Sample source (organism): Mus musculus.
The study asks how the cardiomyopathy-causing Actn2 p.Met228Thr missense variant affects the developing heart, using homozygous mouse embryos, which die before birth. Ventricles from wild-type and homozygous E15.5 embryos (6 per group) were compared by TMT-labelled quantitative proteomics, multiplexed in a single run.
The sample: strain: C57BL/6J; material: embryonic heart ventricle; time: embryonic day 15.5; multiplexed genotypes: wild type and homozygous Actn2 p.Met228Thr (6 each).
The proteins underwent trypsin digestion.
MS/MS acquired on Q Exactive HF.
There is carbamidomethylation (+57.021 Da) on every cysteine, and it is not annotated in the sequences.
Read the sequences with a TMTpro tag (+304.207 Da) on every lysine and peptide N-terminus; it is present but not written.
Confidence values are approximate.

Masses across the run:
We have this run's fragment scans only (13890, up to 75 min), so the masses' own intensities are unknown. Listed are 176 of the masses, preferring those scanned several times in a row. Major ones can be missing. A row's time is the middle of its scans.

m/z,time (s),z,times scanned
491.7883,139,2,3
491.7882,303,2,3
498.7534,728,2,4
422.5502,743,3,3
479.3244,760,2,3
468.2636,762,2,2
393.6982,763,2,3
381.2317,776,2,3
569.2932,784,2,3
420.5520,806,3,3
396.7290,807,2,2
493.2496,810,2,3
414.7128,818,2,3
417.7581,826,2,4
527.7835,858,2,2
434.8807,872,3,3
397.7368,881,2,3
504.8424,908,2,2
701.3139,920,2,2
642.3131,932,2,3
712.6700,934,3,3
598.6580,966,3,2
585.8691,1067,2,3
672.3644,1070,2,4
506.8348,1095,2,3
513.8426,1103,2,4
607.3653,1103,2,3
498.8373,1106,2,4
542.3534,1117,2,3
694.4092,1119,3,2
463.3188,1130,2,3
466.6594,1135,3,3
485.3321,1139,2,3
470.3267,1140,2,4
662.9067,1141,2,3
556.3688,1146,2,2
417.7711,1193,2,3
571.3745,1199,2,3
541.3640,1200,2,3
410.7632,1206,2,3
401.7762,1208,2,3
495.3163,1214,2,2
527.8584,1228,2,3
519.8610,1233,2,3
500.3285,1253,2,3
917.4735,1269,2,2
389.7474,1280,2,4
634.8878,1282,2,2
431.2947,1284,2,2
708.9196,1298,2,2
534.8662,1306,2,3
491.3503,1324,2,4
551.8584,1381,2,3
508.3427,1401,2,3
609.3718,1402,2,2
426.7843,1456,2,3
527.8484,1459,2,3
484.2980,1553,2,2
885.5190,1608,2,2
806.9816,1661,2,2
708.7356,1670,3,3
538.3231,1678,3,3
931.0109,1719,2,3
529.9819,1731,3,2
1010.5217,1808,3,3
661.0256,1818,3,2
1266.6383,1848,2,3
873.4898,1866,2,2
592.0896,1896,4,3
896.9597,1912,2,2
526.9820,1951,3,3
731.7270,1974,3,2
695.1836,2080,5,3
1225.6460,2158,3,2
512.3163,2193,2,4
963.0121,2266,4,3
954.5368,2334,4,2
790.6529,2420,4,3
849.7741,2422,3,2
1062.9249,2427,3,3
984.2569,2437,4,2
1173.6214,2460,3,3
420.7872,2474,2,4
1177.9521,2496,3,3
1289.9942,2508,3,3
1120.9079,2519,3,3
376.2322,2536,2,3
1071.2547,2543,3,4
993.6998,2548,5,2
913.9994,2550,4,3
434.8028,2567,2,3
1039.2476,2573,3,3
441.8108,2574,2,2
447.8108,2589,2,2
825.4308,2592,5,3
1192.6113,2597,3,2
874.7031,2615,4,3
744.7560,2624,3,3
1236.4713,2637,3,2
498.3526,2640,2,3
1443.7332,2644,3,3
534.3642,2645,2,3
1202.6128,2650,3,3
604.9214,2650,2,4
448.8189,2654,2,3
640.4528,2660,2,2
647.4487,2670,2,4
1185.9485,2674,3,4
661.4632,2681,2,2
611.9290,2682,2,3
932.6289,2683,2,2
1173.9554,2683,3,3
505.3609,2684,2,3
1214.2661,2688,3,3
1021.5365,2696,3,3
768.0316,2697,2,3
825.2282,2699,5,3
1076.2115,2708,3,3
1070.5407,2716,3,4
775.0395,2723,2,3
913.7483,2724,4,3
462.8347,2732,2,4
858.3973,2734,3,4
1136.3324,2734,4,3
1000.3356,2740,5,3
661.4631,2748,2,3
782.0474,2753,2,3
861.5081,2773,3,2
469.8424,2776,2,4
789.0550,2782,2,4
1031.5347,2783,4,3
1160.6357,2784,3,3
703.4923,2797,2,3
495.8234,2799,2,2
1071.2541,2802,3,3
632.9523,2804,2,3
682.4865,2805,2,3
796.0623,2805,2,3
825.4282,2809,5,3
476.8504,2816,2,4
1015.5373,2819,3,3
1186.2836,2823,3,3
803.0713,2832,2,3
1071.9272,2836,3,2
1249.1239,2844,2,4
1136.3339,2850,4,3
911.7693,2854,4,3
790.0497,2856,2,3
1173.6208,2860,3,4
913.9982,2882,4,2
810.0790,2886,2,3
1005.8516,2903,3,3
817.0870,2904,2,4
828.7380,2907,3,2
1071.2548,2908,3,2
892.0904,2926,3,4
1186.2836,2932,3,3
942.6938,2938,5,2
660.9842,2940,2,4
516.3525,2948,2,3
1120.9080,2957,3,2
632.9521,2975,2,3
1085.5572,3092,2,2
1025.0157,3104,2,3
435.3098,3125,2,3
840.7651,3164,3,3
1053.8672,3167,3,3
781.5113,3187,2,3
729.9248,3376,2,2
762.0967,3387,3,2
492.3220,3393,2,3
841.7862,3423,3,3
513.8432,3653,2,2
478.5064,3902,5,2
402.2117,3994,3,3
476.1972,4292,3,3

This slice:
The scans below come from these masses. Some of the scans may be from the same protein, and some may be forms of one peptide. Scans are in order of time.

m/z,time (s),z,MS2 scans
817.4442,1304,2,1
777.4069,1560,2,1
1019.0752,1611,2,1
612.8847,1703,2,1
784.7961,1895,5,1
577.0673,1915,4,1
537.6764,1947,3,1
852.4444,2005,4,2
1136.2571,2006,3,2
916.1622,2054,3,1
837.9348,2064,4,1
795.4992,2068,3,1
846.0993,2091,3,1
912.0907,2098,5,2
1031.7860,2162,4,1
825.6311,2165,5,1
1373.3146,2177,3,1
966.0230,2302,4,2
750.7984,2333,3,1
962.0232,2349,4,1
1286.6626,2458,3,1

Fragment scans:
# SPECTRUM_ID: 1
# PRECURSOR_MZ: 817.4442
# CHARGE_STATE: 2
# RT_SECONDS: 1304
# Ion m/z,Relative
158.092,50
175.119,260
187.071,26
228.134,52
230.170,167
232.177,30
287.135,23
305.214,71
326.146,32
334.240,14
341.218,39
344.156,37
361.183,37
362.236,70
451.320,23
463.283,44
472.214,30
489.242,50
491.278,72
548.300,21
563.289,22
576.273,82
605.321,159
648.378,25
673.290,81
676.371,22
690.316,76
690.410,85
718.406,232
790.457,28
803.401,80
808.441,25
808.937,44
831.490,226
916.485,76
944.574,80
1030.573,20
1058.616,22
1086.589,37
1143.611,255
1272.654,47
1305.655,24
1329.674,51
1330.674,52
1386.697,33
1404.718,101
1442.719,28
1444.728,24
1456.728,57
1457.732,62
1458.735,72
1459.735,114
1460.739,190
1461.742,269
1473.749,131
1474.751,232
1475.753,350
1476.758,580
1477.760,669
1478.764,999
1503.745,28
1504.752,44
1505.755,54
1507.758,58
Interpreted peaks: 175.119 is y_1 +R; 361.183 is y_3 +GE; 489.242 is y_4 +Q; 576.273 is y_5 +S; 690.316 is y_6 +N; 803.401 is y_7 +I; 916.485 is y_8 +L; 1086.589 is y_10 +GI; 1143.611 is y_11 +G; 1272.654 is y_12 +E; 362.236 is b_1 +G; 491.278 is b_2 +E; 548.300 is b_3 +G; 605.321 is b_4 +G; 718.406 is b_5 +I; 831.490 is b_6 +L; 944.574 is b_7 +I; 1058.616 is b_8 +N; 158.092 is y_1-NH3; 287.135 is y_2-NH3; 344.156 is y_3-NH3; 472.214 is y_4-NH3; 673.290 is y_6-NH3; 334.240 is a_1; 463.283 is a_2; 690.410 is a_5; 808.441 is p-H2O++; 808.937 is p-NH3++; 228.134 is int GGI; 341.218 is int LIN; 305.214 is whole tag
Rank 1: GEGGILINSQGER (99%)
From: Succinate dehydrogenase [ubiquinone] flavoprotein subunit, mitochondrial (Sdha, Q8K2B3)

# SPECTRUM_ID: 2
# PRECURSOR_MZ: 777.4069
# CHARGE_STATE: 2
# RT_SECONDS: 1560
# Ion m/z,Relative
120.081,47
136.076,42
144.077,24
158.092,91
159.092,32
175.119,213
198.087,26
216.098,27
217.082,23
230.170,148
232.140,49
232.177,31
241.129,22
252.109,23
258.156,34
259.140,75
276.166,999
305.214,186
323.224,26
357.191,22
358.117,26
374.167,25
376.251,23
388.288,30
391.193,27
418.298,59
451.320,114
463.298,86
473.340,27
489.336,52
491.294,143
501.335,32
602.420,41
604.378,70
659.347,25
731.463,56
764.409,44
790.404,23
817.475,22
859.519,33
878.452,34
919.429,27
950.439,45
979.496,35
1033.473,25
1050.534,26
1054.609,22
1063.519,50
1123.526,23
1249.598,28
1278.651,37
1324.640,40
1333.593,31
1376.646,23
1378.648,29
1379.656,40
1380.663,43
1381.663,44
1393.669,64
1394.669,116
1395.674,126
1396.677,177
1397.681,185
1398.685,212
Interpreted peaks: 175.119 is y_1 +R; 276.166 is y_2 +T; 391.193 is y_3 +D; 790.404 is y_7; 950.439 is y_8 +C; 1063.519 is y_9 +L; 491.294 is b_1 +W; 604.378 is b_2 +L; 764.409 is b_3 +C; 878.452 is b_4 +N; 979.496 is b_5 +T; 1050.534 is b_6 +A; 1278.651 is b_8 +ID; 158.092 is y_1-NH3; 258.156 is y_2-H2O; 259.140 is y_2-NH3; 374.167 is y_3-NH3; 463.298 is a_1; 198.087 is int NT-H2O; 216.098 is int NT; 217.082 is int DT; 159.092 is imm. W; 305.214 is whole tag
Rank 1: WLCNTAIDTR (99%)
From: Protein unc-45 homolog B (Unc45b, Q8CGY6)

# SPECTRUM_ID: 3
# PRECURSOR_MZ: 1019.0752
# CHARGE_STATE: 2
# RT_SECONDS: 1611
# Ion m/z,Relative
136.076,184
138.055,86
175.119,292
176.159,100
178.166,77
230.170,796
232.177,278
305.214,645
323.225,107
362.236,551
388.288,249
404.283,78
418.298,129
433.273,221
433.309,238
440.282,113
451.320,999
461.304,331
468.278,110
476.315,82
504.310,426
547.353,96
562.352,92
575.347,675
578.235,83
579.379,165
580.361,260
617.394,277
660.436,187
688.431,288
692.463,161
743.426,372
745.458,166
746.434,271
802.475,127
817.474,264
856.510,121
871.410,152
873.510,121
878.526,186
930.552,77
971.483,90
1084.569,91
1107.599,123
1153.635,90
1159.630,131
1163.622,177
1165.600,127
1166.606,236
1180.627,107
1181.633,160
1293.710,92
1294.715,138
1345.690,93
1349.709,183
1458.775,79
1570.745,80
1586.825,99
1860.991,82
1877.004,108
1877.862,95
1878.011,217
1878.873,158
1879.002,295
Interpreted peaks: 451.320 is y_1 +K; 579.379 is y_2 +Q; 692.463 is y_3 +L; 878.526 is y_5 +GE; 1107.599 is y_7 +ND; 362.236 is b_1 +G; 433.273 is b_2 +A; 504.310 is b_3 +A; 617.394 is b_4 +I; 746.434 is b_5 +E; 817.474 is b_6 +A; 930.552 is b_7 +L; 1159.630 is b_9 +ND; 1345.690 is b_11 +GE; 1458.775 is b_12 +L; 1586.825 is b_13 +Q; 433.309 is y_1-H2O; 562.352 is y_2-NH3; 476.315 is a_3; 305.214 is whole tag
Rank 1: GAAIEALNDGELQK (99%)
From: Hsc70-interacting protein (St13, Q99L47)

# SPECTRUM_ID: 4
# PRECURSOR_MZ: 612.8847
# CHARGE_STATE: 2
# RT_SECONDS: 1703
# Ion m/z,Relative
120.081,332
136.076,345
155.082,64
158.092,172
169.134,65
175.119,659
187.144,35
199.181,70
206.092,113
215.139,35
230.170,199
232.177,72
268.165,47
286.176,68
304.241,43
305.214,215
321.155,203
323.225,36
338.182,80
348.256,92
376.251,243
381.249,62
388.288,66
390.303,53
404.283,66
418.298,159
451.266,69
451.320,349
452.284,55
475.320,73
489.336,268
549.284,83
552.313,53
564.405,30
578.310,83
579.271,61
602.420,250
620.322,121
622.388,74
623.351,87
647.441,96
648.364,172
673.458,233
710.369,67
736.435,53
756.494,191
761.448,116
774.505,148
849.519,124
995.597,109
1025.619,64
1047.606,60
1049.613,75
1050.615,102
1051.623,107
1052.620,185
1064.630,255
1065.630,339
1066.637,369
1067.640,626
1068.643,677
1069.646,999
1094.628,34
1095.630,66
Interpreted peaks: 175.119 is y_1 +R; 338.182 is y_2 +Y; 451.266 is y_3 +L; 552.313 is y_4 +T; 623.351 is y_5 +A; 736.435 is y_6 +L; 849.519 is y_7 +L; 376.251 is b_1 +A; 489.336 is b_2 +L; 602.420 is b_3 +L; 673.458 is b_4 +A; 774.505 is b_5 +T; 158.092 is y_1-NH3; 321.155 is y_2-NH3; 756.494 is b_5-H2O; 348.256 is a_1; 268.165 is int LAT-H2O; 286.176 is int LAT; 136.076 is imm. Y; 305.214 is whole tag
Rank 1: ALLATLYR (99%)
From: Protein unc-45 homolog B (Unc45b, Q8CGY6)

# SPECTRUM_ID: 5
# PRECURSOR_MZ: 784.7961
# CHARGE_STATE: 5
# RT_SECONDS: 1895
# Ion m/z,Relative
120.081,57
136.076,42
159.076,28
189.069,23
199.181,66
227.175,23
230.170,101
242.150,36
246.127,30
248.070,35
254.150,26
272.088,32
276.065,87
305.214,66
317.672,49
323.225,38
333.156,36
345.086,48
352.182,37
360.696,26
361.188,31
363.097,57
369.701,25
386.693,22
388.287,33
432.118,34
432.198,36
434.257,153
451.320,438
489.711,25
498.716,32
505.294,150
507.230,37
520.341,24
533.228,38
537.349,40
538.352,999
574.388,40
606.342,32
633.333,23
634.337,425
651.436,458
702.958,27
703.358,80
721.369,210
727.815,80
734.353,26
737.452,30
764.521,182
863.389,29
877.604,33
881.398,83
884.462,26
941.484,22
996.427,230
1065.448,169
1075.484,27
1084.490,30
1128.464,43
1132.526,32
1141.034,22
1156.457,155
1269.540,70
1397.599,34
Interpreted peaks: 451.320 is y_1 +K; 538.352 is y_2 +S; 651.436 is y_3 +I; 764.521 is y_4 +L; 877.604 is y_5 +L; 434.257 is b_1 +E; 505.294 is b_2 +A; 634.337 is b_3 +E; 721.369 is b_4 +S; 881.398 is b_5 +C; 996.427 is b_6 +D; 1156.457 is b_7 +C; 1269.540 is b_8 +L; 1397.599 is b_9 +Q; 1084.490 is b_16++; 1141.034 is b_17++ +L; 520.341 is y_2-H2O; 703.358 is b_4-H2O; 863.389 is b_5-H2O; 1075.484 is b_16-H2O++; 1132.526 is b_17-NH3++; 606.342 is a_3; 1128.464 is a_7; 159.076 is int GT; 189.069 is int GM; 199.181 is int LL-CO; 227.175 is int LL; 242.150 is int LQ; 248.070 is int SC; 276.065 is int CD; 333.156 is int QGF; 345.086 is int SCD-H2O; 363.097 is int SCD; 120.081 is imm. F; 305.214 is whole tag
Rank 1: EAESCDCLQGFQLTHSLGGGTGSGMGTLLISK (99%)
From: Tubulin beta-5 chain (Tubb5, P99024) (or a close relative)

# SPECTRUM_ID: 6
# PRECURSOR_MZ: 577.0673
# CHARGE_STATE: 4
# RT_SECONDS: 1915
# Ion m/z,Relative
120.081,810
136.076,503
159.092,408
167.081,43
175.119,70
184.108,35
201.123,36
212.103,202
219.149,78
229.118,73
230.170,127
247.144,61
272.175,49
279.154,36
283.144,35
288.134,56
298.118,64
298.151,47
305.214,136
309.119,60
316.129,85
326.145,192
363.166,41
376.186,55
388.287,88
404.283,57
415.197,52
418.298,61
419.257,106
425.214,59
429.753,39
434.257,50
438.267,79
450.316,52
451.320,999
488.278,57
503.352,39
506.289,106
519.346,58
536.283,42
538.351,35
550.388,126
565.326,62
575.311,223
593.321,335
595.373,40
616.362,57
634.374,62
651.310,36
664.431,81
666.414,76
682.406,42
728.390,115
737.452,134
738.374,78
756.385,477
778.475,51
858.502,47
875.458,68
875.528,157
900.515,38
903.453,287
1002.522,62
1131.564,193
Interpreted peaks: 451.320 is y_1 +K; 550.388 is y_2 +V; 664.431 is y_3 +N; 778.475 is y_4 +N; 875.528 is y_5 +P; 438.267 is y_5++; 419.257 is b_1 +N; 506.289 is b_2 +S; 593.321 is b_3 +S; 756.385 is b_4 +Y; 903.453 is b_5 +F; 1002.522 is b_6 +V; 1131.564 is b_7 +E; 858.502 is y_5-NH3; 429.753 is y_5-NH3++; 488.278 is b_2-H2O; 575.311 is b_3-H2O; 738.374 is b_4-H2O; 565.326 is a_3; 728.390 is a_4; 875.458 is a_5; 184.108 is int PN-CO; 201.123 is int VE-CO; 212.103 is int PN; 219.149 is int FV-CO; 229.118 is int VE; 247.144 is int FV; 288.134 is int EW-CO; 298.118 is int EW-H2O; 316.129 is int EW; 326.145 is int PNN; 376.186 is int FVE; 415.197 is int VEW; 425.214 is int PNNV; 120.081 is imm. F; 136.076 is imm. Y; 159.092 is imm. W; 305.214 is whole tag
Rank 1: NSSYFVEWIPNNVK (99%)
From: Tubulin beta-5 chain (Tubb5, P99024) (or a close relative)

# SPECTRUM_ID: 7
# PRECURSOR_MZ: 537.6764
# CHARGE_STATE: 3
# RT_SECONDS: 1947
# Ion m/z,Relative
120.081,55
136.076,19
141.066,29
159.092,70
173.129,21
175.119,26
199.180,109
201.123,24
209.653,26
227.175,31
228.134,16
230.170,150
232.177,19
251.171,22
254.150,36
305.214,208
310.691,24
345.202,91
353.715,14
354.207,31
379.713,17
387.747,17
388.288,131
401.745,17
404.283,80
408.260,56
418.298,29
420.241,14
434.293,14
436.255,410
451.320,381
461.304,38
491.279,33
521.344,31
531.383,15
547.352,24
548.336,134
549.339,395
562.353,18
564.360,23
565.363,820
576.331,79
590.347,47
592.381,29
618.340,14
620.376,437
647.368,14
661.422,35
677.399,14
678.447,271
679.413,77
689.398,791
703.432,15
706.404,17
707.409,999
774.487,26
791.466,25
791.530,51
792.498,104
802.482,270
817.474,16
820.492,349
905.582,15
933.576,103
Interpreted peaks: 451.320 is y_1 +K; 565.363 is y_2 +N; 678.447 is y_3 +I; 791.530 is y_4 +L; 436.255 is b_1 +M; 549.339 is b_2 +L; 620.376 is b_3 +A; 707.409 is b_4 +S; 820.492 is b_5 +I; 933.576 is b_6 +L; 434.293 is y_1-NH3; 547.352 is y_2-H2O; 548.336 is y_2-NH3; 661.422 is y_3-NH3; 689.398 is b_4-H2O; 802.482 is b_5-H2O; 408.260 is a_1; 521.344 is a_2; 592.381 is a_3; 679.413 is a_4; 792.498 is a_5; 905.582 is a_6; 173.129 is int SI-CO; 199.180 is int IL-CO; 201.123 is int SI; 227.175 is int IL; 228.134 is int IN; 305.214 is whole tag
Rank 1: MLASILINK (99%)
From: Protein unc-45 homolog B (Unc45b, Q8CGY6)

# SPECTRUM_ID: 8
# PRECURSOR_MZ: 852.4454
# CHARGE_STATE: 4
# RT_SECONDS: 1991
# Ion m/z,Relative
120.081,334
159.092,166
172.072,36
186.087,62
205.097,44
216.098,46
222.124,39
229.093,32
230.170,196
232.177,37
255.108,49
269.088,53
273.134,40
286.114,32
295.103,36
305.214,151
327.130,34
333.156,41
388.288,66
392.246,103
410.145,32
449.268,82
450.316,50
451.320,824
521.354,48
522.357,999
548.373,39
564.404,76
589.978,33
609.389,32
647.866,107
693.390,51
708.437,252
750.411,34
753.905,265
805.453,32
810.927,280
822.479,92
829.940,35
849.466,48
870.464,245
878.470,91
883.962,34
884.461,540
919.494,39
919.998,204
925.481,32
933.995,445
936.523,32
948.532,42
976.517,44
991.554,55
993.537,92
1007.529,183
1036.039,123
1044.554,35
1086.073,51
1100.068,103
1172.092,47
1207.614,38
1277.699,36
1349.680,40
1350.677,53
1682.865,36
Interpreted peaks: 451.320 is y_1 +K; 522.357 is y_2 +A; 708.437 is y_3 +W; 822.479 is y_4 +N; 936.523 is y_5 +N; 993.537 is y_6 +G; 392.246 is b_1 +S; 449.268 is b_2 +G; 693.390 is b_4 +PF; 750.411 is b_5 +G; 878.470 is b_6 +Q; 991.554 is b_7 +I; 647.866 is b_9++ +FR; 753.905 is b_11++ +PD; 810.927 is b_12++ +N; 884.461 is b_13++ +F; 933.995 is b_14++ +V; 1007.529 is b_15++ +F; 1036.039 is b_16++ +G; 1100.068 is b_17++ +Q; 1172.092 is b_19++ +SG; 1207.614 is b_20++ +A; 805.453 is y_4-NH3; 919.494 is y_5-NH3; 976.517 is y_6-NH3; 1277.699 is b_9-NH3; 925.481 is b_14-NH3++; 172.072 is int GN; 186.087 is int GQ; 205.097 is int FG; 216.098 is int QS; 229.093 is int NN; 286.114 is int GNN; 327.130 is int PDN; 333.156 is int FGQ; 120.081 is imm. F; 159.092 is imm. W; 305.214 is whole tag
Rank 1: SGPFGQIFRPDNFVFGQSGAGNNWAK (99%)
From: Tubulin beta-5 chain (Tubb5, P99024) (or a close relative)

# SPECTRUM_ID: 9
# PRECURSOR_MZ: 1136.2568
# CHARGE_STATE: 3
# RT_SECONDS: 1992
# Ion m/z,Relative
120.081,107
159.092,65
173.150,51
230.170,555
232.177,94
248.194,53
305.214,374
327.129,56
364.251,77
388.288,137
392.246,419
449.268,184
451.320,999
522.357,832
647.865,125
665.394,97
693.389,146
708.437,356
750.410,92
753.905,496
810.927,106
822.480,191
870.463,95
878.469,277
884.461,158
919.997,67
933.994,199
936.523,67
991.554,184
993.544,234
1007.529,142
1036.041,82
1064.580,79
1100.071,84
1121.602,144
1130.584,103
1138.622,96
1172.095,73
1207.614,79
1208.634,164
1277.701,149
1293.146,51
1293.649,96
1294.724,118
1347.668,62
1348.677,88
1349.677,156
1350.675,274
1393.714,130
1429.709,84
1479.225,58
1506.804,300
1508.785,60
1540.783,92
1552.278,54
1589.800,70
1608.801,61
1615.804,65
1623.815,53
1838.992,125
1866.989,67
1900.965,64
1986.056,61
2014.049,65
Same neutral mass as scan 8, in a different charge state and at about the same time. Shared peaks include that scan's b_19++, b_20++, y_1, y_2, y_3, y_4, y_5 and y_6.
Interpreted peaks: 451.320 is y_1 +K; 522.357 is y_2 +A; 708.437 is y_3 +W; 822.480 is y_4 +N; 936.523 is y_5 +N; 993.544 is y_6 +G; 1064.580 is y_7 +A; 1121.602 is y_8 +G; 1208.634 is y_9 +S; 1393.714 is y_11 +GQ; 1540.783 is y_12 +F; 1900.965 is y_15 +NFV; 392.246 is b_1 +S; 449.268 is b_2 +G; 693.389 is b_4 +PF; 750.410 is b_5 +G; 878.469 is b_6 +Q; 991.554 is b_7 +I; 1138.622 is b_8 +F; 1294.724 is b_9 +R; 647.865 is b_9++; 1506.804 is b_11 +PD; 753.905 is b_11++; 810.927 is b_12++ +N; 884.461 is b_13++ +F; 1866.989 is b_14 +V; 933.994 is b_14++; 2014.049 is b_15 +F; 1007.529 is b_15++; 1036.041 is b_16++ +G; 1100.071 is b_17++ +Q; 1172.095 is b_19++ +SG; 1207.614 is b_20++ +A; 1293.146 is b_22++ +GN; 1348.677 is y_22-H2O++; 1277.701 is b_9-NH3; 364.251 is a_1; 665.394 is a_4; 1838.992 is a_14; 1986.056 is a_15; 1130.584 is p-NH3+++; 327.129 is int PDN; 120.081 is imm. F; 159.092 is imm. W; 305.214 is whole tag; 1293.649 is b_22++ isotope
Rank 1: SGPFGQIFRPDNFVFGQSGAGNNWAK (99%)
From: Tubulin beta-5 chain (Tubb5, P99024) (or a close relative)

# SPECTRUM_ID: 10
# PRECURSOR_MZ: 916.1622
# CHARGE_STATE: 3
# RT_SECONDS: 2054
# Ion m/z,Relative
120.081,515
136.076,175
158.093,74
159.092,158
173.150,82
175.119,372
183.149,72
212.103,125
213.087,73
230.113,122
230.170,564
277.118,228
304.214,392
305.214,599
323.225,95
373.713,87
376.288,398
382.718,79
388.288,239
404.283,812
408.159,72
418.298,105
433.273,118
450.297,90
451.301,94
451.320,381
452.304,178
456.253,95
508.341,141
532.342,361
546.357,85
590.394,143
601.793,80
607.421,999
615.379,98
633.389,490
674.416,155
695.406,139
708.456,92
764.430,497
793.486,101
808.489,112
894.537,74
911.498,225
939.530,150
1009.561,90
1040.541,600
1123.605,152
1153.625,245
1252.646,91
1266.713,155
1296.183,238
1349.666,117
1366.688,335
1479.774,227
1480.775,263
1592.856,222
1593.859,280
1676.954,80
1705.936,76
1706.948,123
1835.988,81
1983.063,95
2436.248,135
Interpreted peaks: 175.119 is y_1 +R; 607.421 is y_2 +K; 304.214 is y_2++; 793.486 is y_4 +AD; 1009.561 is y_6 +SE; 1123.605 is y_7 +N; 1252.646 is y_8 +E; 1366.688 is y_9 +N; 1479.774 is y_10 +L; 1592.856 is y_11 +L; 1705.936 is y_12 +I; 404.283 is b_1 +V; 532.342 is b_2 +Q; 633.389 is b_3 +T; 764.430 is b_4 +M; 911.498 is b_5 +F; 1040.541 is b_6 +E; 1153.625 is b_7 +I; 1266.713 is b_8 +L; 158.093 is y_1-NH3; 590.394 is y_2-NH3; 1349.666 is y_9-NH3; 615.379 is b_3-H2O; 376.288 is a_1; 212.103 is int QT-H2O; 230.113 is int QT; 277.118 is int FE; 408.159 is int MFE; 120.081 is imm. F; 305.214 is whole tag; 1480.775 is y_10 isotope; 1593.859 is y_11 isotope; 1706.948 is y_12 isotope
Rank 1: VQTMFEILLNENSEADKR picked at isotope +1 (99%)
From: Protein unc-45 homolog B (Unc45b, Q8CGY6)

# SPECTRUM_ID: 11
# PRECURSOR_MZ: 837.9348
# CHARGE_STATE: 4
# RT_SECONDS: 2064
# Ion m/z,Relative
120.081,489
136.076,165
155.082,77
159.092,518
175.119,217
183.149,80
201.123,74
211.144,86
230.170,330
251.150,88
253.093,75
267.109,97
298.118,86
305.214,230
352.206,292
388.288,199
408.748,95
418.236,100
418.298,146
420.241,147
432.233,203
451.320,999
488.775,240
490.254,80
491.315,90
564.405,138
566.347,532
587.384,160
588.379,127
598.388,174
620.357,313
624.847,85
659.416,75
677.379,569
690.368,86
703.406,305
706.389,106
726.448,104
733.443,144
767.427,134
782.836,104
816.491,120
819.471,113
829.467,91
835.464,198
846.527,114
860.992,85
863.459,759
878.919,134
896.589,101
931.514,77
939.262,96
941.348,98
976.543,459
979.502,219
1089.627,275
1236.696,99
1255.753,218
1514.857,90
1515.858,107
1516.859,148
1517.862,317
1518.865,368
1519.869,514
Interpreted peaks: 451.320 is y_1 +K; 566.347 is y_2 +D; 703.406 is y_3 +H; 352.206 is y_3++; 816.491 is y_4 +I; 408.748 is y_4++; 931.514 is y_5 +D; 878.919 is y_12++; 491.315 is b_2 +SV; 620.357 is b_3 +E; 677.379 is b_4 +G; 863.459 is b_5 +W; 976.543 is b_6 +I; 1089.627 is b_7 +L; 1236.696 is b_8 +F; 835.464 is a_5; 201.123 is int VT; 251.150 is int IH; 253.093 is int HD; 267.109 is int HE; 120.081 is imm. F; 159.092 is imm. W; 305.214 is whole tag
Rank 1: SVEGWILFVTGVHEEATEEDIHDK (99%)
From: RNA-binding protein 8A (Rbm8a, Q9CWZ3)
Likely also present: DSLLIIQWNIR [z=2] - 175.119 is y_1; 733.443 is b_4; 829.467 is y_6; 846.527 is b_5; 1255.753 is y_10

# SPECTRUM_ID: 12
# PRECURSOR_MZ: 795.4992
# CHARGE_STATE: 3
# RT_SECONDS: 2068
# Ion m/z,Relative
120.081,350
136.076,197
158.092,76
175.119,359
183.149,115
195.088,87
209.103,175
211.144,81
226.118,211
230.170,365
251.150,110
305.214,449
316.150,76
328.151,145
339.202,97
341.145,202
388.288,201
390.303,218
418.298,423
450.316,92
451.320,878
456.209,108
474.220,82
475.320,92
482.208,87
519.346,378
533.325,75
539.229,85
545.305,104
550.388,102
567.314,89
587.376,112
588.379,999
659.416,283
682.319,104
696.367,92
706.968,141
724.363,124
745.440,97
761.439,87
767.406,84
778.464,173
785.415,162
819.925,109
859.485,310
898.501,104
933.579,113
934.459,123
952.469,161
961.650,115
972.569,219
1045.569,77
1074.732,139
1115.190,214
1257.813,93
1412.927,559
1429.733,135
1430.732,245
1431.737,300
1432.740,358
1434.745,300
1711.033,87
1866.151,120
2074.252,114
Interpreted peaks: 175.119 is y_1 +R; 961.650 is y_5; 1074.732 is y_6 +L; 1412.927 is y_9 +PQI; 706.968 is y_9++; 1866.151 is y_13; 933.579 is y_13++; 418.298 is b_1 +I; 519.346 is b_2 +T; 745.440 is b_4 +PE; 859.485 is b_5 +N; 972.569 is b_6 +L; 158.092 is y_1-NH3; 390.303 is a_1; 328.151 is int TPE; 339.202 is int LPQ; 341.145 is int PEN; 305.214 is whole tag
Rank 1: ITPENLPQILLQLKR (99%)
From: Matrin-3 (Matr3, Q8K310)

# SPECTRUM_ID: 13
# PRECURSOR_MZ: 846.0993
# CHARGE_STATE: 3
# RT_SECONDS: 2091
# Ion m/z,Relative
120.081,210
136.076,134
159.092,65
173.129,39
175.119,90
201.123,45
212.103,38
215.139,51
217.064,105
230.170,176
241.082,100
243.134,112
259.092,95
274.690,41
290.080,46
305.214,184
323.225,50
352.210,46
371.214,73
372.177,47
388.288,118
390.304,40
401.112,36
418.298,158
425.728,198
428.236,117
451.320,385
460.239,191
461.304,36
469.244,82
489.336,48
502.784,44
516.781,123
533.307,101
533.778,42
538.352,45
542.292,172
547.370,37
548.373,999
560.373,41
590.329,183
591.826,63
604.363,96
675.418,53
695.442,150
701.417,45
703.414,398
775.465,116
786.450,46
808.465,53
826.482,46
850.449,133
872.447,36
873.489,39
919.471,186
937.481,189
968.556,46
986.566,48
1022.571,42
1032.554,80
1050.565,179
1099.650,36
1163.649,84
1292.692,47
Interpreted peaks: nothing assigned
Rank 1: no confident match

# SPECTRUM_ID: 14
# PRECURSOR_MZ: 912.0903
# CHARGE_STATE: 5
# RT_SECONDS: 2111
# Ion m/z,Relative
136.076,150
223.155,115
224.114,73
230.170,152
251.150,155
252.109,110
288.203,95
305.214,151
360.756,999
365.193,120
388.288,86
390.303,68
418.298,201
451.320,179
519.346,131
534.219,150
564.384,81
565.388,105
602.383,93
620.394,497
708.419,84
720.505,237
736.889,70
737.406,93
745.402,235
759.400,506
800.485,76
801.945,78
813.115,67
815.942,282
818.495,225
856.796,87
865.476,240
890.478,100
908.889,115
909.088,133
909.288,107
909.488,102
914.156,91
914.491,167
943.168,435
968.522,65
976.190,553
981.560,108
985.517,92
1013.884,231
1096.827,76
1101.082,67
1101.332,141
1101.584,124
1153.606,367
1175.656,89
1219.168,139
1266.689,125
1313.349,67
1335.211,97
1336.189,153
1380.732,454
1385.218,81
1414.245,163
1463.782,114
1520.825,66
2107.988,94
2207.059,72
Interpreted peaks: 451.320 is y_1 +K; 720.505 is y_3 +LR; 360.756 is y_3++; 708.419 is y_10++; 1175.656 is y_18++; 1219.168 is y_19++ +S; 813.115 is y_19+++; 856.796 is y_20+++ +M; 1335.211 is y_21++ +T; 890.478 is y_21+++; 914.156 is y_22+++ +A; 1414.245 is y_23++ +S; 943.168 is y_23+++; 1463.782 is y_24++ +V; 976.190 is y_24+++; 1013.884 is y_25+++ +L; 418.298 is b_1 +L; 519.346 is b_2 +T; 620.394 is b_3 +T; 818.495 is b_5 +PT; 981.560 is b_6 +Y; 1153.606 is b_8 +GD; 1266.689 is b_9 +L; 1380.732 is b_10 +N; 759.400 is b_11++ +H; 815.942 is b_12++ +L; 865.476 is b_13++ +V; 602.383 is b_3-H2O; 800.485 is b_5-H2O; 390.303 is a_1; 223.155 is int HL-CO; 224.114 is int NH-CO; 251.150 is int HL; 252.109 is int NH; 365.193 is int LNH; 534.219 is int PTYGD; 136.076 is imm. Y; 305.214 is whole tag; 914.491 is y_22+++ isotope
Rank 1: LTTPTYGDLNHLVSATMSGVTTCLRFPGQLNADLRK (99%)
From: Tubulin beta-5 chain (Tubb5, P99024) (or a close relative)

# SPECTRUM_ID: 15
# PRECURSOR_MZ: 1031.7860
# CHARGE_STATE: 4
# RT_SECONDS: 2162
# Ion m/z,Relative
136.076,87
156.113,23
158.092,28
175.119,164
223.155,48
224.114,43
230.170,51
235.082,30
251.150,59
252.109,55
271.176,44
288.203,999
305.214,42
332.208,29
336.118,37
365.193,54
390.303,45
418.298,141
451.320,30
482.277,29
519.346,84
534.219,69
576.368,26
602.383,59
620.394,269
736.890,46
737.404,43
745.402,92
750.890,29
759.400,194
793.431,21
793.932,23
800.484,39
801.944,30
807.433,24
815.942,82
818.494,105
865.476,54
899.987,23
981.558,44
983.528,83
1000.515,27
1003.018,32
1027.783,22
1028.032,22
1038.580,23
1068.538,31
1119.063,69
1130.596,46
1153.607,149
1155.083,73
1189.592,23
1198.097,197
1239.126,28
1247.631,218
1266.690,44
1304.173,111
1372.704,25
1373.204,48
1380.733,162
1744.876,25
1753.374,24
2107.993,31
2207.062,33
Against scan 14, the neutral mass is about 432.30 Da lighter. The peaks in common include scan 14's b_5, b_6, b_8, b_9, b_10, b_11++, b_12++ and b_13++. Shifted by that mass, divided by the ion's charge: that scan's y_3 to 288.203 (y_2 here), y_19++ to 1003.018 (y_18++ here), y_21++ to 1119.063 (y_20++ here), y_23++ to 1198.097 (y_22++ here), y_24++ to 1247.631 (y_23++ here).
Interpreted peaks: 175.119 is y_1 +R; 288.203 is y_2 +L; 983.528 is y_9; 1130.596 is y_10 +F; 1003.018 is y_18++; 1068.538 is y_19++ +M; 1119.063 is y_20++ +T; 1198.097 is y_22++ +SA; 1247.631 is y_23++ +V; 1304.173 is y_24++ +L; 1372.704 is y_25++ +H; 418.298 is b_1 +L; 519.346 is b_2 +T; 620.394 is b_3 +T; 818.494 is b_5 +PT; 981.558 is b_6 +Y; 1038.580 is b_7 +G; 1153.607 is b_8 +D; 1266.690 is b_9 +L; 1380.733 is b_10 +N; 759.400 is b_11++ +H; 815.942 is b_12++ +L; 865.476 is b_13++ +V; 158.092 is y_1-NH3; 271.176 is y_2-NH3; 1744.876 is y_15-NH3; 1189.592 is y_22-NH3++; 1239.126 is y_23-NH3++; 602.383 is b_3-H2O; 800.484 is b_5-H2O; 750.890 is b_11-NH3++; 807.433 is b_12-NH3++; 899.987 is b_14-H2O++; 390.303 is a_1; 223.155 is int HL-CO; 224.114 is int NH-CO; 251.150 is int HL; 252.109 is int NH; 336.118 is int YGD; 365.193 is int LNH; 534.219 is int PTYGD; 136.076 is imm. Y; 305.214 is whole tag; 1373.204 is y_25++ isotope
Rank 1: LTTPTYGDLNHLVSATMSGVTTCLRFPGQLNADLR (99%)
From: Tubulin beta-5 chain (Tubb5, P99024) (or a close relative)

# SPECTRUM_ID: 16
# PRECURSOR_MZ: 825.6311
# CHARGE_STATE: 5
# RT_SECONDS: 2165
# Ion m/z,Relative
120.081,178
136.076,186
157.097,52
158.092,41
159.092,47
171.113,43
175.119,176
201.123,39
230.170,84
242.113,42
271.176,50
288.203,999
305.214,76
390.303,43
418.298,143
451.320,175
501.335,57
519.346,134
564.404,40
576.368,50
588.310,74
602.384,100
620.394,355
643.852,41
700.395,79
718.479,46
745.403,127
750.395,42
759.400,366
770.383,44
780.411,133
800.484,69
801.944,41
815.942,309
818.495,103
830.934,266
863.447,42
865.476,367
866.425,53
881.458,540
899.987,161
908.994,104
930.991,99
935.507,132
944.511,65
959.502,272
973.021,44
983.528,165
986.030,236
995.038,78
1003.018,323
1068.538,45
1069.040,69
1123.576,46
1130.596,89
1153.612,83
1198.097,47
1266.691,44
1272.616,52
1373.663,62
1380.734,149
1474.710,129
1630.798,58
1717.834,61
Same neutral mass as scan 15, at another charge and at about the same time. The peaks in common include scan 15's b_13++, y_1, y_2, y_9, y_10, y_18++, y_19++ and y_22++.
Interpreted peaks: 175.119 is y_1 +R; 288.203 is y_2 +L; 588.310 is y_5 +NAD; 983.528 is y_9; 1130.596 is y_10 +F; 643.852 is y_11++ +R; 700.395 is y_12++ +L; 780.411 is y_13++ +C; 830.934 is y_14++ +T; 881.458 is y_15++ +T; 930.991 is y_16++ +V; 959.502 is y_17++ +G; 1003.018 is y_18++ +S; 1068.538 is y_19++ +M; 1198.097 is y_22++ +SAT; 418.298 is b_1 +L; 519.346 is b_2 +T; 620.394 is b_3 +T; 818.495 is b_5 +PT; 1153.612 is b_8 +YGD; 1266.691 is b_9 +L; 1380.734 is b_10 +N; 759.400 is b_11++ +H; 815.942 is b_12++ +L; 865.476 is b_13++ +V; 908.994 is b_14++ +S; 944.511 is b_15++ +A; 995.038 is b_16++ +T; 158.092 is y_1-NH3; 271.176 is y_2-NH3; 501.335 is b_2-H2O; 602.384 is b_3-H2O; 800.484 is b_5-H2O; 750.395 is b_11-H2O++; 899.987 is b_14-H2O++; 935.507 is b_15-H2O++; 986.030 is b_16-H2O++; 1123.576 is b_19-H2O++; 390.303 is a_1; 157.097 is int GV; 201.123 is int VT; 120.081 is imm. F; 136.076 is imm. Y; 305.214 is whole tag; 1069.040 is y_19++ isotope
Rank 1: LTTPTYGDLNHLVSATMSGVTTCLRFPGQLNADLR (99%)
From: Tubulin beta-5 chain (Tubb5, P99024) (or a close relative)

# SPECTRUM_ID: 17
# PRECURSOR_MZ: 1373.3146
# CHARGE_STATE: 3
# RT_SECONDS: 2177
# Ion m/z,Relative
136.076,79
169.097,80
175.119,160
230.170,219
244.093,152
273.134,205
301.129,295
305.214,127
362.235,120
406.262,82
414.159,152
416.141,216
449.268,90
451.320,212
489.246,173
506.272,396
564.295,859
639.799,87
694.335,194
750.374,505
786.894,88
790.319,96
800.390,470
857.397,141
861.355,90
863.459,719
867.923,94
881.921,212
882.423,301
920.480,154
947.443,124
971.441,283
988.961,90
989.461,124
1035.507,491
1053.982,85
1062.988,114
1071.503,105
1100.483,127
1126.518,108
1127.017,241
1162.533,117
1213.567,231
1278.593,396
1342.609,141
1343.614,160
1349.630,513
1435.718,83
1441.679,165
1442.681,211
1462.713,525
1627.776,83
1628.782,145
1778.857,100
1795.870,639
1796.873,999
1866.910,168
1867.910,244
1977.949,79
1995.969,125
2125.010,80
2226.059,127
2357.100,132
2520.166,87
Interpreted peaks: 175.119 is y_1 +R; 506.272 is y_4 +PFS; 694.335 is y_6 +GM; 857.397 is y_7 +Y; 971.441 is y_8 +N; 1100.483 is y_9 +E; 1213.567 is y_10 +L; 1342.609 is y_11 +E; 1441.679 is y_12 +V; 1627.776 is y_14 +SV; 1795.870 is y_16 +PA; 1866.910 is y_17 +A; 362.235 is b_1 +G; 449.268 is b_2 +S; 564.295 is b_3 +D; 750.374 is b_4 +W; 863.459 is b_5 +L; 920.480 is b_6 +G; 1035.507 is b_7 +D; 1278.593 is b_9 +QD; 1349.630 is b_10 +A; 1462.713 is b_11 +I; 800.390 is b_12++ +H; 881.921 is b_13++ +Y; 947.443 is b_14++ +M; 1126.518 is b_17++ +TEQ; 489.246 is y_4-NH3; 1778.857 is y_16-NH3; 1977.949 is y_18-NH3; 988.961 is b_15-H2O++; 989.461 is b_15-NH3++; 1053.982 is b_16-NH3++; 169.097 is int AP; 244.093 is int DQ; 273.134 is int HY-CO; 301.129 is int HY; 416.141 is int GDQD; 136.076 is imm. Y; 305.214 is whole tag; 882.423 is b_13++ isotope; 1127.017 is b_17++ isotope; 1343.614 is y_11 isotope; 1442.681 is y_12 isotope; 1628.782 is y_14 isotope; 1796.873 is y_16 isotope; 1867.910 is y_17 isotope
Rank 1: GSDWLGDQDAIHYMTEQAPASVVELENYGMPFSR (99%)
From: Succinate dehydrogenase [ubiquinone] flavoprotein subunit, mitochondrial (Sdha, Q8K2B3)

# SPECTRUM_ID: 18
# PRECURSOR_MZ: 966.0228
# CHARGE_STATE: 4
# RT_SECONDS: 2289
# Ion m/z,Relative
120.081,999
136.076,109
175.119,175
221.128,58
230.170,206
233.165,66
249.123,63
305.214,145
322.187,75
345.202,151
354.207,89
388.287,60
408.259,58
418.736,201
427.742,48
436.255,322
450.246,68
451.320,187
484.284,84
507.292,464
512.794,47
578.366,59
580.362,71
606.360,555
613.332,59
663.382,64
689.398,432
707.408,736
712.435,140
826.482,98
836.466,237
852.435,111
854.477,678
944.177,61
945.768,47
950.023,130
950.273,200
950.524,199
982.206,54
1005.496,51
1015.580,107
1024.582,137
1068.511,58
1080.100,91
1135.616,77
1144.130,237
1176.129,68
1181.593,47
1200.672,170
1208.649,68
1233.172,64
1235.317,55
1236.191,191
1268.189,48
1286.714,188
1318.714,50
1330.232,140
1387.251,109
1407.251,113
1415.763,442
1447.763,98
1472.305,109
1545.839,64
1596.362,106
Interpreted peaks: 175.119 is y_1 +R; 322.187 is y_2 +F; 1176.129 is y_16++; 1268.189 is y_18++ +AI; 1318.714 is y_19++ +T; 1447.763 is y_22++ +GNS; 436.255 is b_1 +M; 507.292 is b_2 +A; 606.360 is b_3 +V; 707.408 is b_4 +T; 854.477 is b_5 +F; 1024.582 is b_7 +IG; 852.435 is y_7-CH4SO; 1068.511 is y_9-CH4SO; 1181.593 is y_10-CH4SO; 1144.130 is y_16-CH4SO++; 1236.191 is y_18-CH4SO++; 1286.714 is y_19-CH4SO++; 1415.763 is y_22-CH4SO++; 689.398 is b_4-H2O; 836.466 is b_5-H2O; 408.259 is a_1; 578.366 is a_3; 826.482 is a_5; 950.023 is p-CH4SO++++; 221.128 is int TF-CO; 249.123 is int TF; 120.081 is imm. F; 305.214 is whole tag; 950.273 is p-CH4SO++++ isotope; 950.524 is p-CH4SO++++ 2nd isotope
Rank 1: MAVTFIGNSTAIQELFKRISEQFTAM(ox)FR (90%)
From: Tubulin beta-5 chain (Tubb5, P99024)

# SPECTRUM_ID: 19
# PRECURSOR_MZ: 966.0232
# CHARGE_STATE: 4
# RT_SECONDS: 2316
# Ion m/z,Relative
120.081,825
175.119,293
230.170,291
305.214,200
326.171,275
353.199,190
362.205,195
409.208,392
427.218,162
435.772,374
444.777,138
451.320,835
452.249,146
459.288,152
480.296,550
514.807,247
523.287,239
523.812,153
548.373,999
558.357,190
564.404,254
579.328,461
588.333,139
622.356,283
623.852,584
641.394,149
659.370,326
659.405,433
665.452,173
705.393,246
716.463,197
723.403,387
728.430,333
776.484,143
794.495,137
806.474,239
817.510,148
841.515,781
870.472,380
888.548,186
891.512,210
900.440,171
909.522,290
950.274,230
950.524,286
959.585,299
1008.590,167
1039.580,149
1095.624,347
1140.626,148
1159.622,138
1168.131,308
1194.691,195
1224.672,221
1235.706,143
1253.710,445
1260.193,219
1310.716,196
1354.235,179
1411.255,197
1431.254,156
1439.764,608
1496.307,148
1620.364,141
Interpreted peaks: 175.119 is y_1 +R; 900.440 is y_7; 1039.580 is y_14++; 1168.131 is y_16++ +QE; 1224.672 is y_17++ +I; 1260.193 is y_18++ +A; 1310.716 is y_19++ +T; 1354.235 is y_20++ +S; 1411.255 is y_21++ +N; 1439.764 is y_22++ +G; 1496.307 is y_23++ +I; 1620.364 is y_25++ +TF; 452.249 is b_1 +M(ox); 523.287 is b_2 +A; 622.356 is b_3 +V; 723.403 is b_4 +T; 870.472 is b_5 +F; 1159.622 is y_16-NH3++; 1431.254 is y_22-NH3++; 459.288 is b_2-CH4SO; 558.357 is b_3-CH4SO; 659.405 is b_4-CH4SO; 705.393 is b_4-H2O; 806.474 is b_5-CH4SO; 362.205 is int TFI; 120.081 is imm. F; 305.214 is whole tag
Rank 1: M(ox)AVTFIGNSTAIQELFKRISEQFTAMFR (99%)
From: Tubulin beta-5 chain (Tubb5, P99024)
Likely also present: YFILPDSLPLDTLLVDVEPK [z=3] - 451.320 is y_1; 548.373 is y_2; 728.430 is b_3; 776.484 is y_4; 841.515 is b_4; 891.512 is y_5; 1140.626 is b_7; 1253.710 is b_8

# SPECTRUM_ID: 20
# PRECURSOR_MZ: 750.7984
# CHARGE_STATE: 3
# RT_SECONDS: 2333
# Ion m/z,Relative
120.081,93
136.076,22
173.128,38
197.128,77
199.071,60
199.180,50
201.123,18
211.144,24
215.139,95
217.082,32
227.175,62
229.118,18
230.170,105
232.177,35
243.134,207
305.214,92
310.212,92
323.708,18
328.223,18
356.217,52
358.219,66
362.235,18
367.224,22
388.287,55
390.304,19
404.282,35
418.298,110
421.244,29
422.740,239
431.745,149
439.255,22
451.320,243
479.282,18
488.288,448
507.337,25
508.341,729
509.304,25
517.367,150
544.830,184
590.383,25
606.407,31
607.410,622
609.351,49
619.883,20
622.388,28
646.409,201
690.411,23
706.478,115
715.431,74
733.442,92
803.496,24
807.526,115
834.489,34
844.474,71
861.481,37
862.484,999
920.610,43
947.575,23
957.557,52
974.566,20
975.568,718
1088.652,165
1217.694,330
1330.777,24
Interpreted peaks: 451.320 is y_1 +K; 508.341 is y_2 +G; 607.410 is y_3 +V; 706.478 is y_4 +V; 807.526 is y_5 +T; 920.610 is y_6 +L; 418.298 is b_1 +L; 517.367 is b_2 +V; 646.409 is b_3 +E; 733.442 is b_4 +S; 862.484 is b_5 +E; 975.568 is b_6 +L; 1088.652 is b_7 +L; 1217.694 is b_8 +E; 1330.777 is b_9 +I; 590.383 is y_3-NH3; 715.431 is b_4-H2O; 844.474 is b_5-H2O; 957.557 is b_6-H2O; 390.304 is a_1; 834.489 is a_5; 947.575 is a_6; 173.128 is int TV-CO; 197.128 is int LT-H2O; 199.071 is int ES-H2O; 199.180 is int LL-CO; 201.123 is int TV; 215.139 is int LT; 217.082 is int ES; 227.175 is int LL; 229.118 is int VE; 243.134 is int EL; 310.212 is int ILT-H2O; 328.223 is int ILT; 356.217 is int ELL; 305.214 is whole tag
Rank 1: LVESELLEILTVVGK (99%)
From: Protein unc-45 homolog B (Unc45b, Q8CGY6)

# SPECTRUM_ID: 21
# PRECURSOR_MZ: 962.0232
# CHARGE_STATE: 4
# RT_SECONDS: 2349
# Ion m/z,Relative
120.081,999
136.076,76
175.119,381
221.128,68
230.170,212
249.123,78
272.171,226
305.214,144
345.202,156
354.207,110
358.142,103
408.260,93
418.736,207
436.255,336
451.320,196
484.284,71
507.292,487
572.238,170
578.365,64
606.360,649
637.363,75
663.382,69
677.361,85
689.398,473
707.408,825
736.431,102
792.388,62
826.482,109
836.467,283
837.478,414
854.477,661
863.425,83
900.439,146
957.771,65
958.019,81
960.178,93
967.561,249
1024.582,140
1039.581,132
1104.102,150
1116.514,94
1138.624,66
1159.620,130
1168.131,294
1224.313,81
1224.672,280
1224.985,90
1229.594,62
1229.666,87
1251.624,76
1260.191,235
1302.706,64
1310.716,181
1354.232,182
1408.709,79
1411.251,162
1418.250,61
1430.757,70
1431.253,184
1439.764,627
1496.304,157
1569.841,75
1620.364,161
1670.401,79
Against scan 18, this peptide measures about 16.00 Da lighter. Shared peaks include that scan's b_1, b_2, b_3, b_4, b_5, b_7 and y_1. Moved by the same mass, divided by the ion's charge: that scan's y_16++ to 1168.131, y_18++ to 1260.191, y_19++ to 1310.716, y_22++ to 1439.764.
Interpreted peaks: 175.119 is y_1 +R; 900.439 is y_7; 1116.514 is y_9 +SE; 1229.594 is y_10 +I; 1039.581 is y_14++; 1104.102 is y_15++ +E; 1168.131 is y_16++ +Q; 1224.672 is y_17++ +I; 1260.191 is y_18++ +A; 1310.716 is y_19++ +T; 1354.232 is y_20++ +S; 1411.251 is y_21++ +N; 1439.764 is y_22++ +G; 960.178 is y_22+++; 1496.304 is y_23++ +I; 1569.841 is y_24++ +F; 1620.364 is y_25++ +T; 436.255 is b_1 +M; 507.292 is b_2 +A; 606.360 is b_3 +V; 707.408 is b_4 +T; 854.477 is b_5 +F; 967.561 is b_6 +I; 1024.582 is b_7 +G; 1138.624 is b_8 +N; 1159.620 is y_16-NH3++; 1430.757 is y_22-H2O++; 1431.253 is y_22-NH3++; 689.398 is b_4-H2O; 836.467 is b_5-H2O; 408.260 is a_1; 578.365 is a_3; 826.482 is a_5; 957.771 is p-NH3++++; 221.128 is int TF-CO; 249.123 is int TF; 120.081 is imm. F; 305.214 is whole tag; 958.019 is p-NH3++++ isotope
Rank 1: MAVTFIGNSTAIQELFKRISEQFTAMFR (99%)
From: Tubulin beta-5 chain (Tubb5, P99024)

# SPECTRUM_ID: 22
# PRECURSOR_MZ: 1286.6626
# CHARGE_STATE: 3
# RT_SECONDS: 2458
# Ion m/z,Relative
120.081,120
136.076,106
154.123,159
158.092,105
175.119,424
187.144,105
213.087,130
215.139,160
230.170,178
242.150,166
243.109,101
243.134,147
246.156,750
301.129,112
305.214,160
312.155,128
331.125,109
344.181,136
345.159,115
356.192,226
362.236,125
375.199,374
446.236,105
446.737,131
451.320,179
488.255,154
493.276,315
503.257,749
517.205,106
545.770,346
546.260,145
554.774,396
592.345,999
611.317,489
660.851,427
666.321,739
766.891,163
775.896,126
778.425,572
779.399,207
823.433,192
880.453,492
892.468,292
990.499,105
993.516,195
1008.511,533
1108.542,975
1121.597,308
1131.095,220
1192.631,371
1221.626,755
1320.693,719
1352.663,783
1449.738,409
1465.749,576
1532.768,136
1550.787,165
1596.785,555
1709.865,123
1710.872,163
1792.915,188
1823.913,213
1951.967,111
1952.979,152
Interpreted peaks: 175.119 is y_1 +R; 246.156 is y_2 +A; 375.199 is y_3 +E; 446.236 is y_4 +A; 503.257 is y_5 +G; 666.321 is y_6 +Y; 779.399 is y_7 +I; 880.453 is y_8 +T; 1008.511 is y_9 +Q; 1121.597 is y_10 +L; 1192.631 is y_11 +A; 1352.663 is y_12 +C; 1465.749 is y_13 +L; 1596.785 is y_14 +M; 1709.865 is y_15 +L; 1823.913 is y_16 +N; 1951.967 is y_17 +Q; 362.236 is b_1 +G; 493.276 is b_2 +M; 592.345 is b_3 +V; 778.425 is b_4 +W; 892.468 is b_5 +N; 993.516 is b_6 +T; 1108.542 is b_7 +D; 1221.626 is b_8 +L; 1320.693 is b_9 +V; 1449.738 is b_10 +E; 1550.787 is b_11 +T; 1792.915 is b_13 +LE; 158.092 is y_1-NH3; 990.499 is y_9-H2O; 1532.768 is b_11-H2O; 187.144 is int TL-CO; 215.139 is int TL; 242.150 is int LQ; 243.109 is int QN; 243.134 is int LE; 301.129 is int WN; 331.125 is int NTD; 344.181 is int ETL; 345.159 is int LCA; 356.192 is int LQN; 517.205 is int WNTD; 136.076 is imm. Y; 305.214 is whole tag; 1710.872 is y_15 isotope; 1952.979 is y_17 isotope
Rank 1: GMVWNTDLVETLELQNLMLCALQTIYGAEAR picked at isotope +1 (99%)
From: Succinate dehydrogenase [ubiquinone] flavoprotein subunit, mitochondrial (Sdha, Q8K2B3)

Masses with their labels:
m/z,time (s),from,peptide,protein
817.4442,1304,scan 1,GEGGILINSQGER,Sdha
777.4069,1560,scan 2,WLCNTAIDTR,Unc45b
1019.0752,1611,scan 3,GAAIEALNDGELQK,St13
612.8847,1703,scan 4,ALLATLYR,Unc45b
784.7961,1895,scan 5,EAESCDCLQGFQLTHSLGGGTGSGMGTLLISK,Tubb5 (or a close relative)
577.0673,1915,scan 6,NSSYFVEWIPNNVK,Tubb5 (or a close relative)
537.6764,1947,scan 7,MLASILINK,Unc45b
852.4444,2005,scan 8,SGPFGQIFRPDNFVFGQSGAGNNWAK,Tubb5 (or a close relative)
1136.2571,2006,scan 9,SGPFGQIFRPDNFVFGQSGAGNNWAK,Tubb5 (or a close relative)
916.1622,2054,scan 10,VQTMFEILLNENSEADKR picked at isotope +1,Unc45b
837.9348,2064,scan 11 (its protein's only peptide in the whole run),SVEGWILFVTGVHEEATEEDIHDK,Rbm8a (rests on one peptide)
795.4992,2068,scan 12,ITPENLPQILLQLKR,Matr3
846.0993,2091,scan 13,unknown,-
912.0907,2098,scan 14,LTTPTYGDLNHLVSATMSGVTTCLRFPGQLNADLRK,Tubb5 (or a close relative)
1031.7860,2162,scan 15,LTTPTYGDLNHLVSATMSGVTTCLRFPGQLNADLR,Tubb5 (or a close relative)
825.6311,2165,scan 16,LTTPTYGDLNHLVSATMSGVTTCLRFPGQLNADLR,Tubb5 (or a close relative)
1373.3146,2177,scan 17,GSDWLGDQDAIHYMTEQAPASVVELENYGMPFSR,Sdha
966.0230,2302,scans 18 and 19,M(ox)AVTFIGNSTAIQELFKRISEQFTAMFR,Tubb5
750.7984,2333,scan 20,LVESELLEILTVVGK,Unc45b
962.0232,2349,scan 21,MAVTFIGNSTAIQELFKRISEQFTAMFR,Tubb5
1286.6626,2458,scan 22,GMVWNTDLVETLELQNLMLCALQTIYGAEAR picked at isotope +1,Sdha

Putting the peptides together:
- Scans 1, 17 and 22: 3 peptides of Succinate dehydrogenase [ubiquinone] flavoprotein subunit, mitochondrial (Sdha, Q8K2B3). These scans cover residues 129-162, 313-325 and 555-585 of its 664 residues.
- Scans 2, 4, 7, 10 and 20: 5 peptides of Protein unc-45 homolog B (Unc45b, Q8CGY6). These scans cover residues 40-47, 138-155, 353-361, 517-526 and 886-900 of its 931 residues.
- Scans 5, 6, 8, 9, 14, 15, 16, 18, 19 and 21: 6 peptides of Tubulin beta-5 chain (Tubb5, P99024). These scans cover residues 78-103, 123-154, 217-252, 337-350 and 363-390 of its 444 residues. 5 of the peptides could also come from a close relative.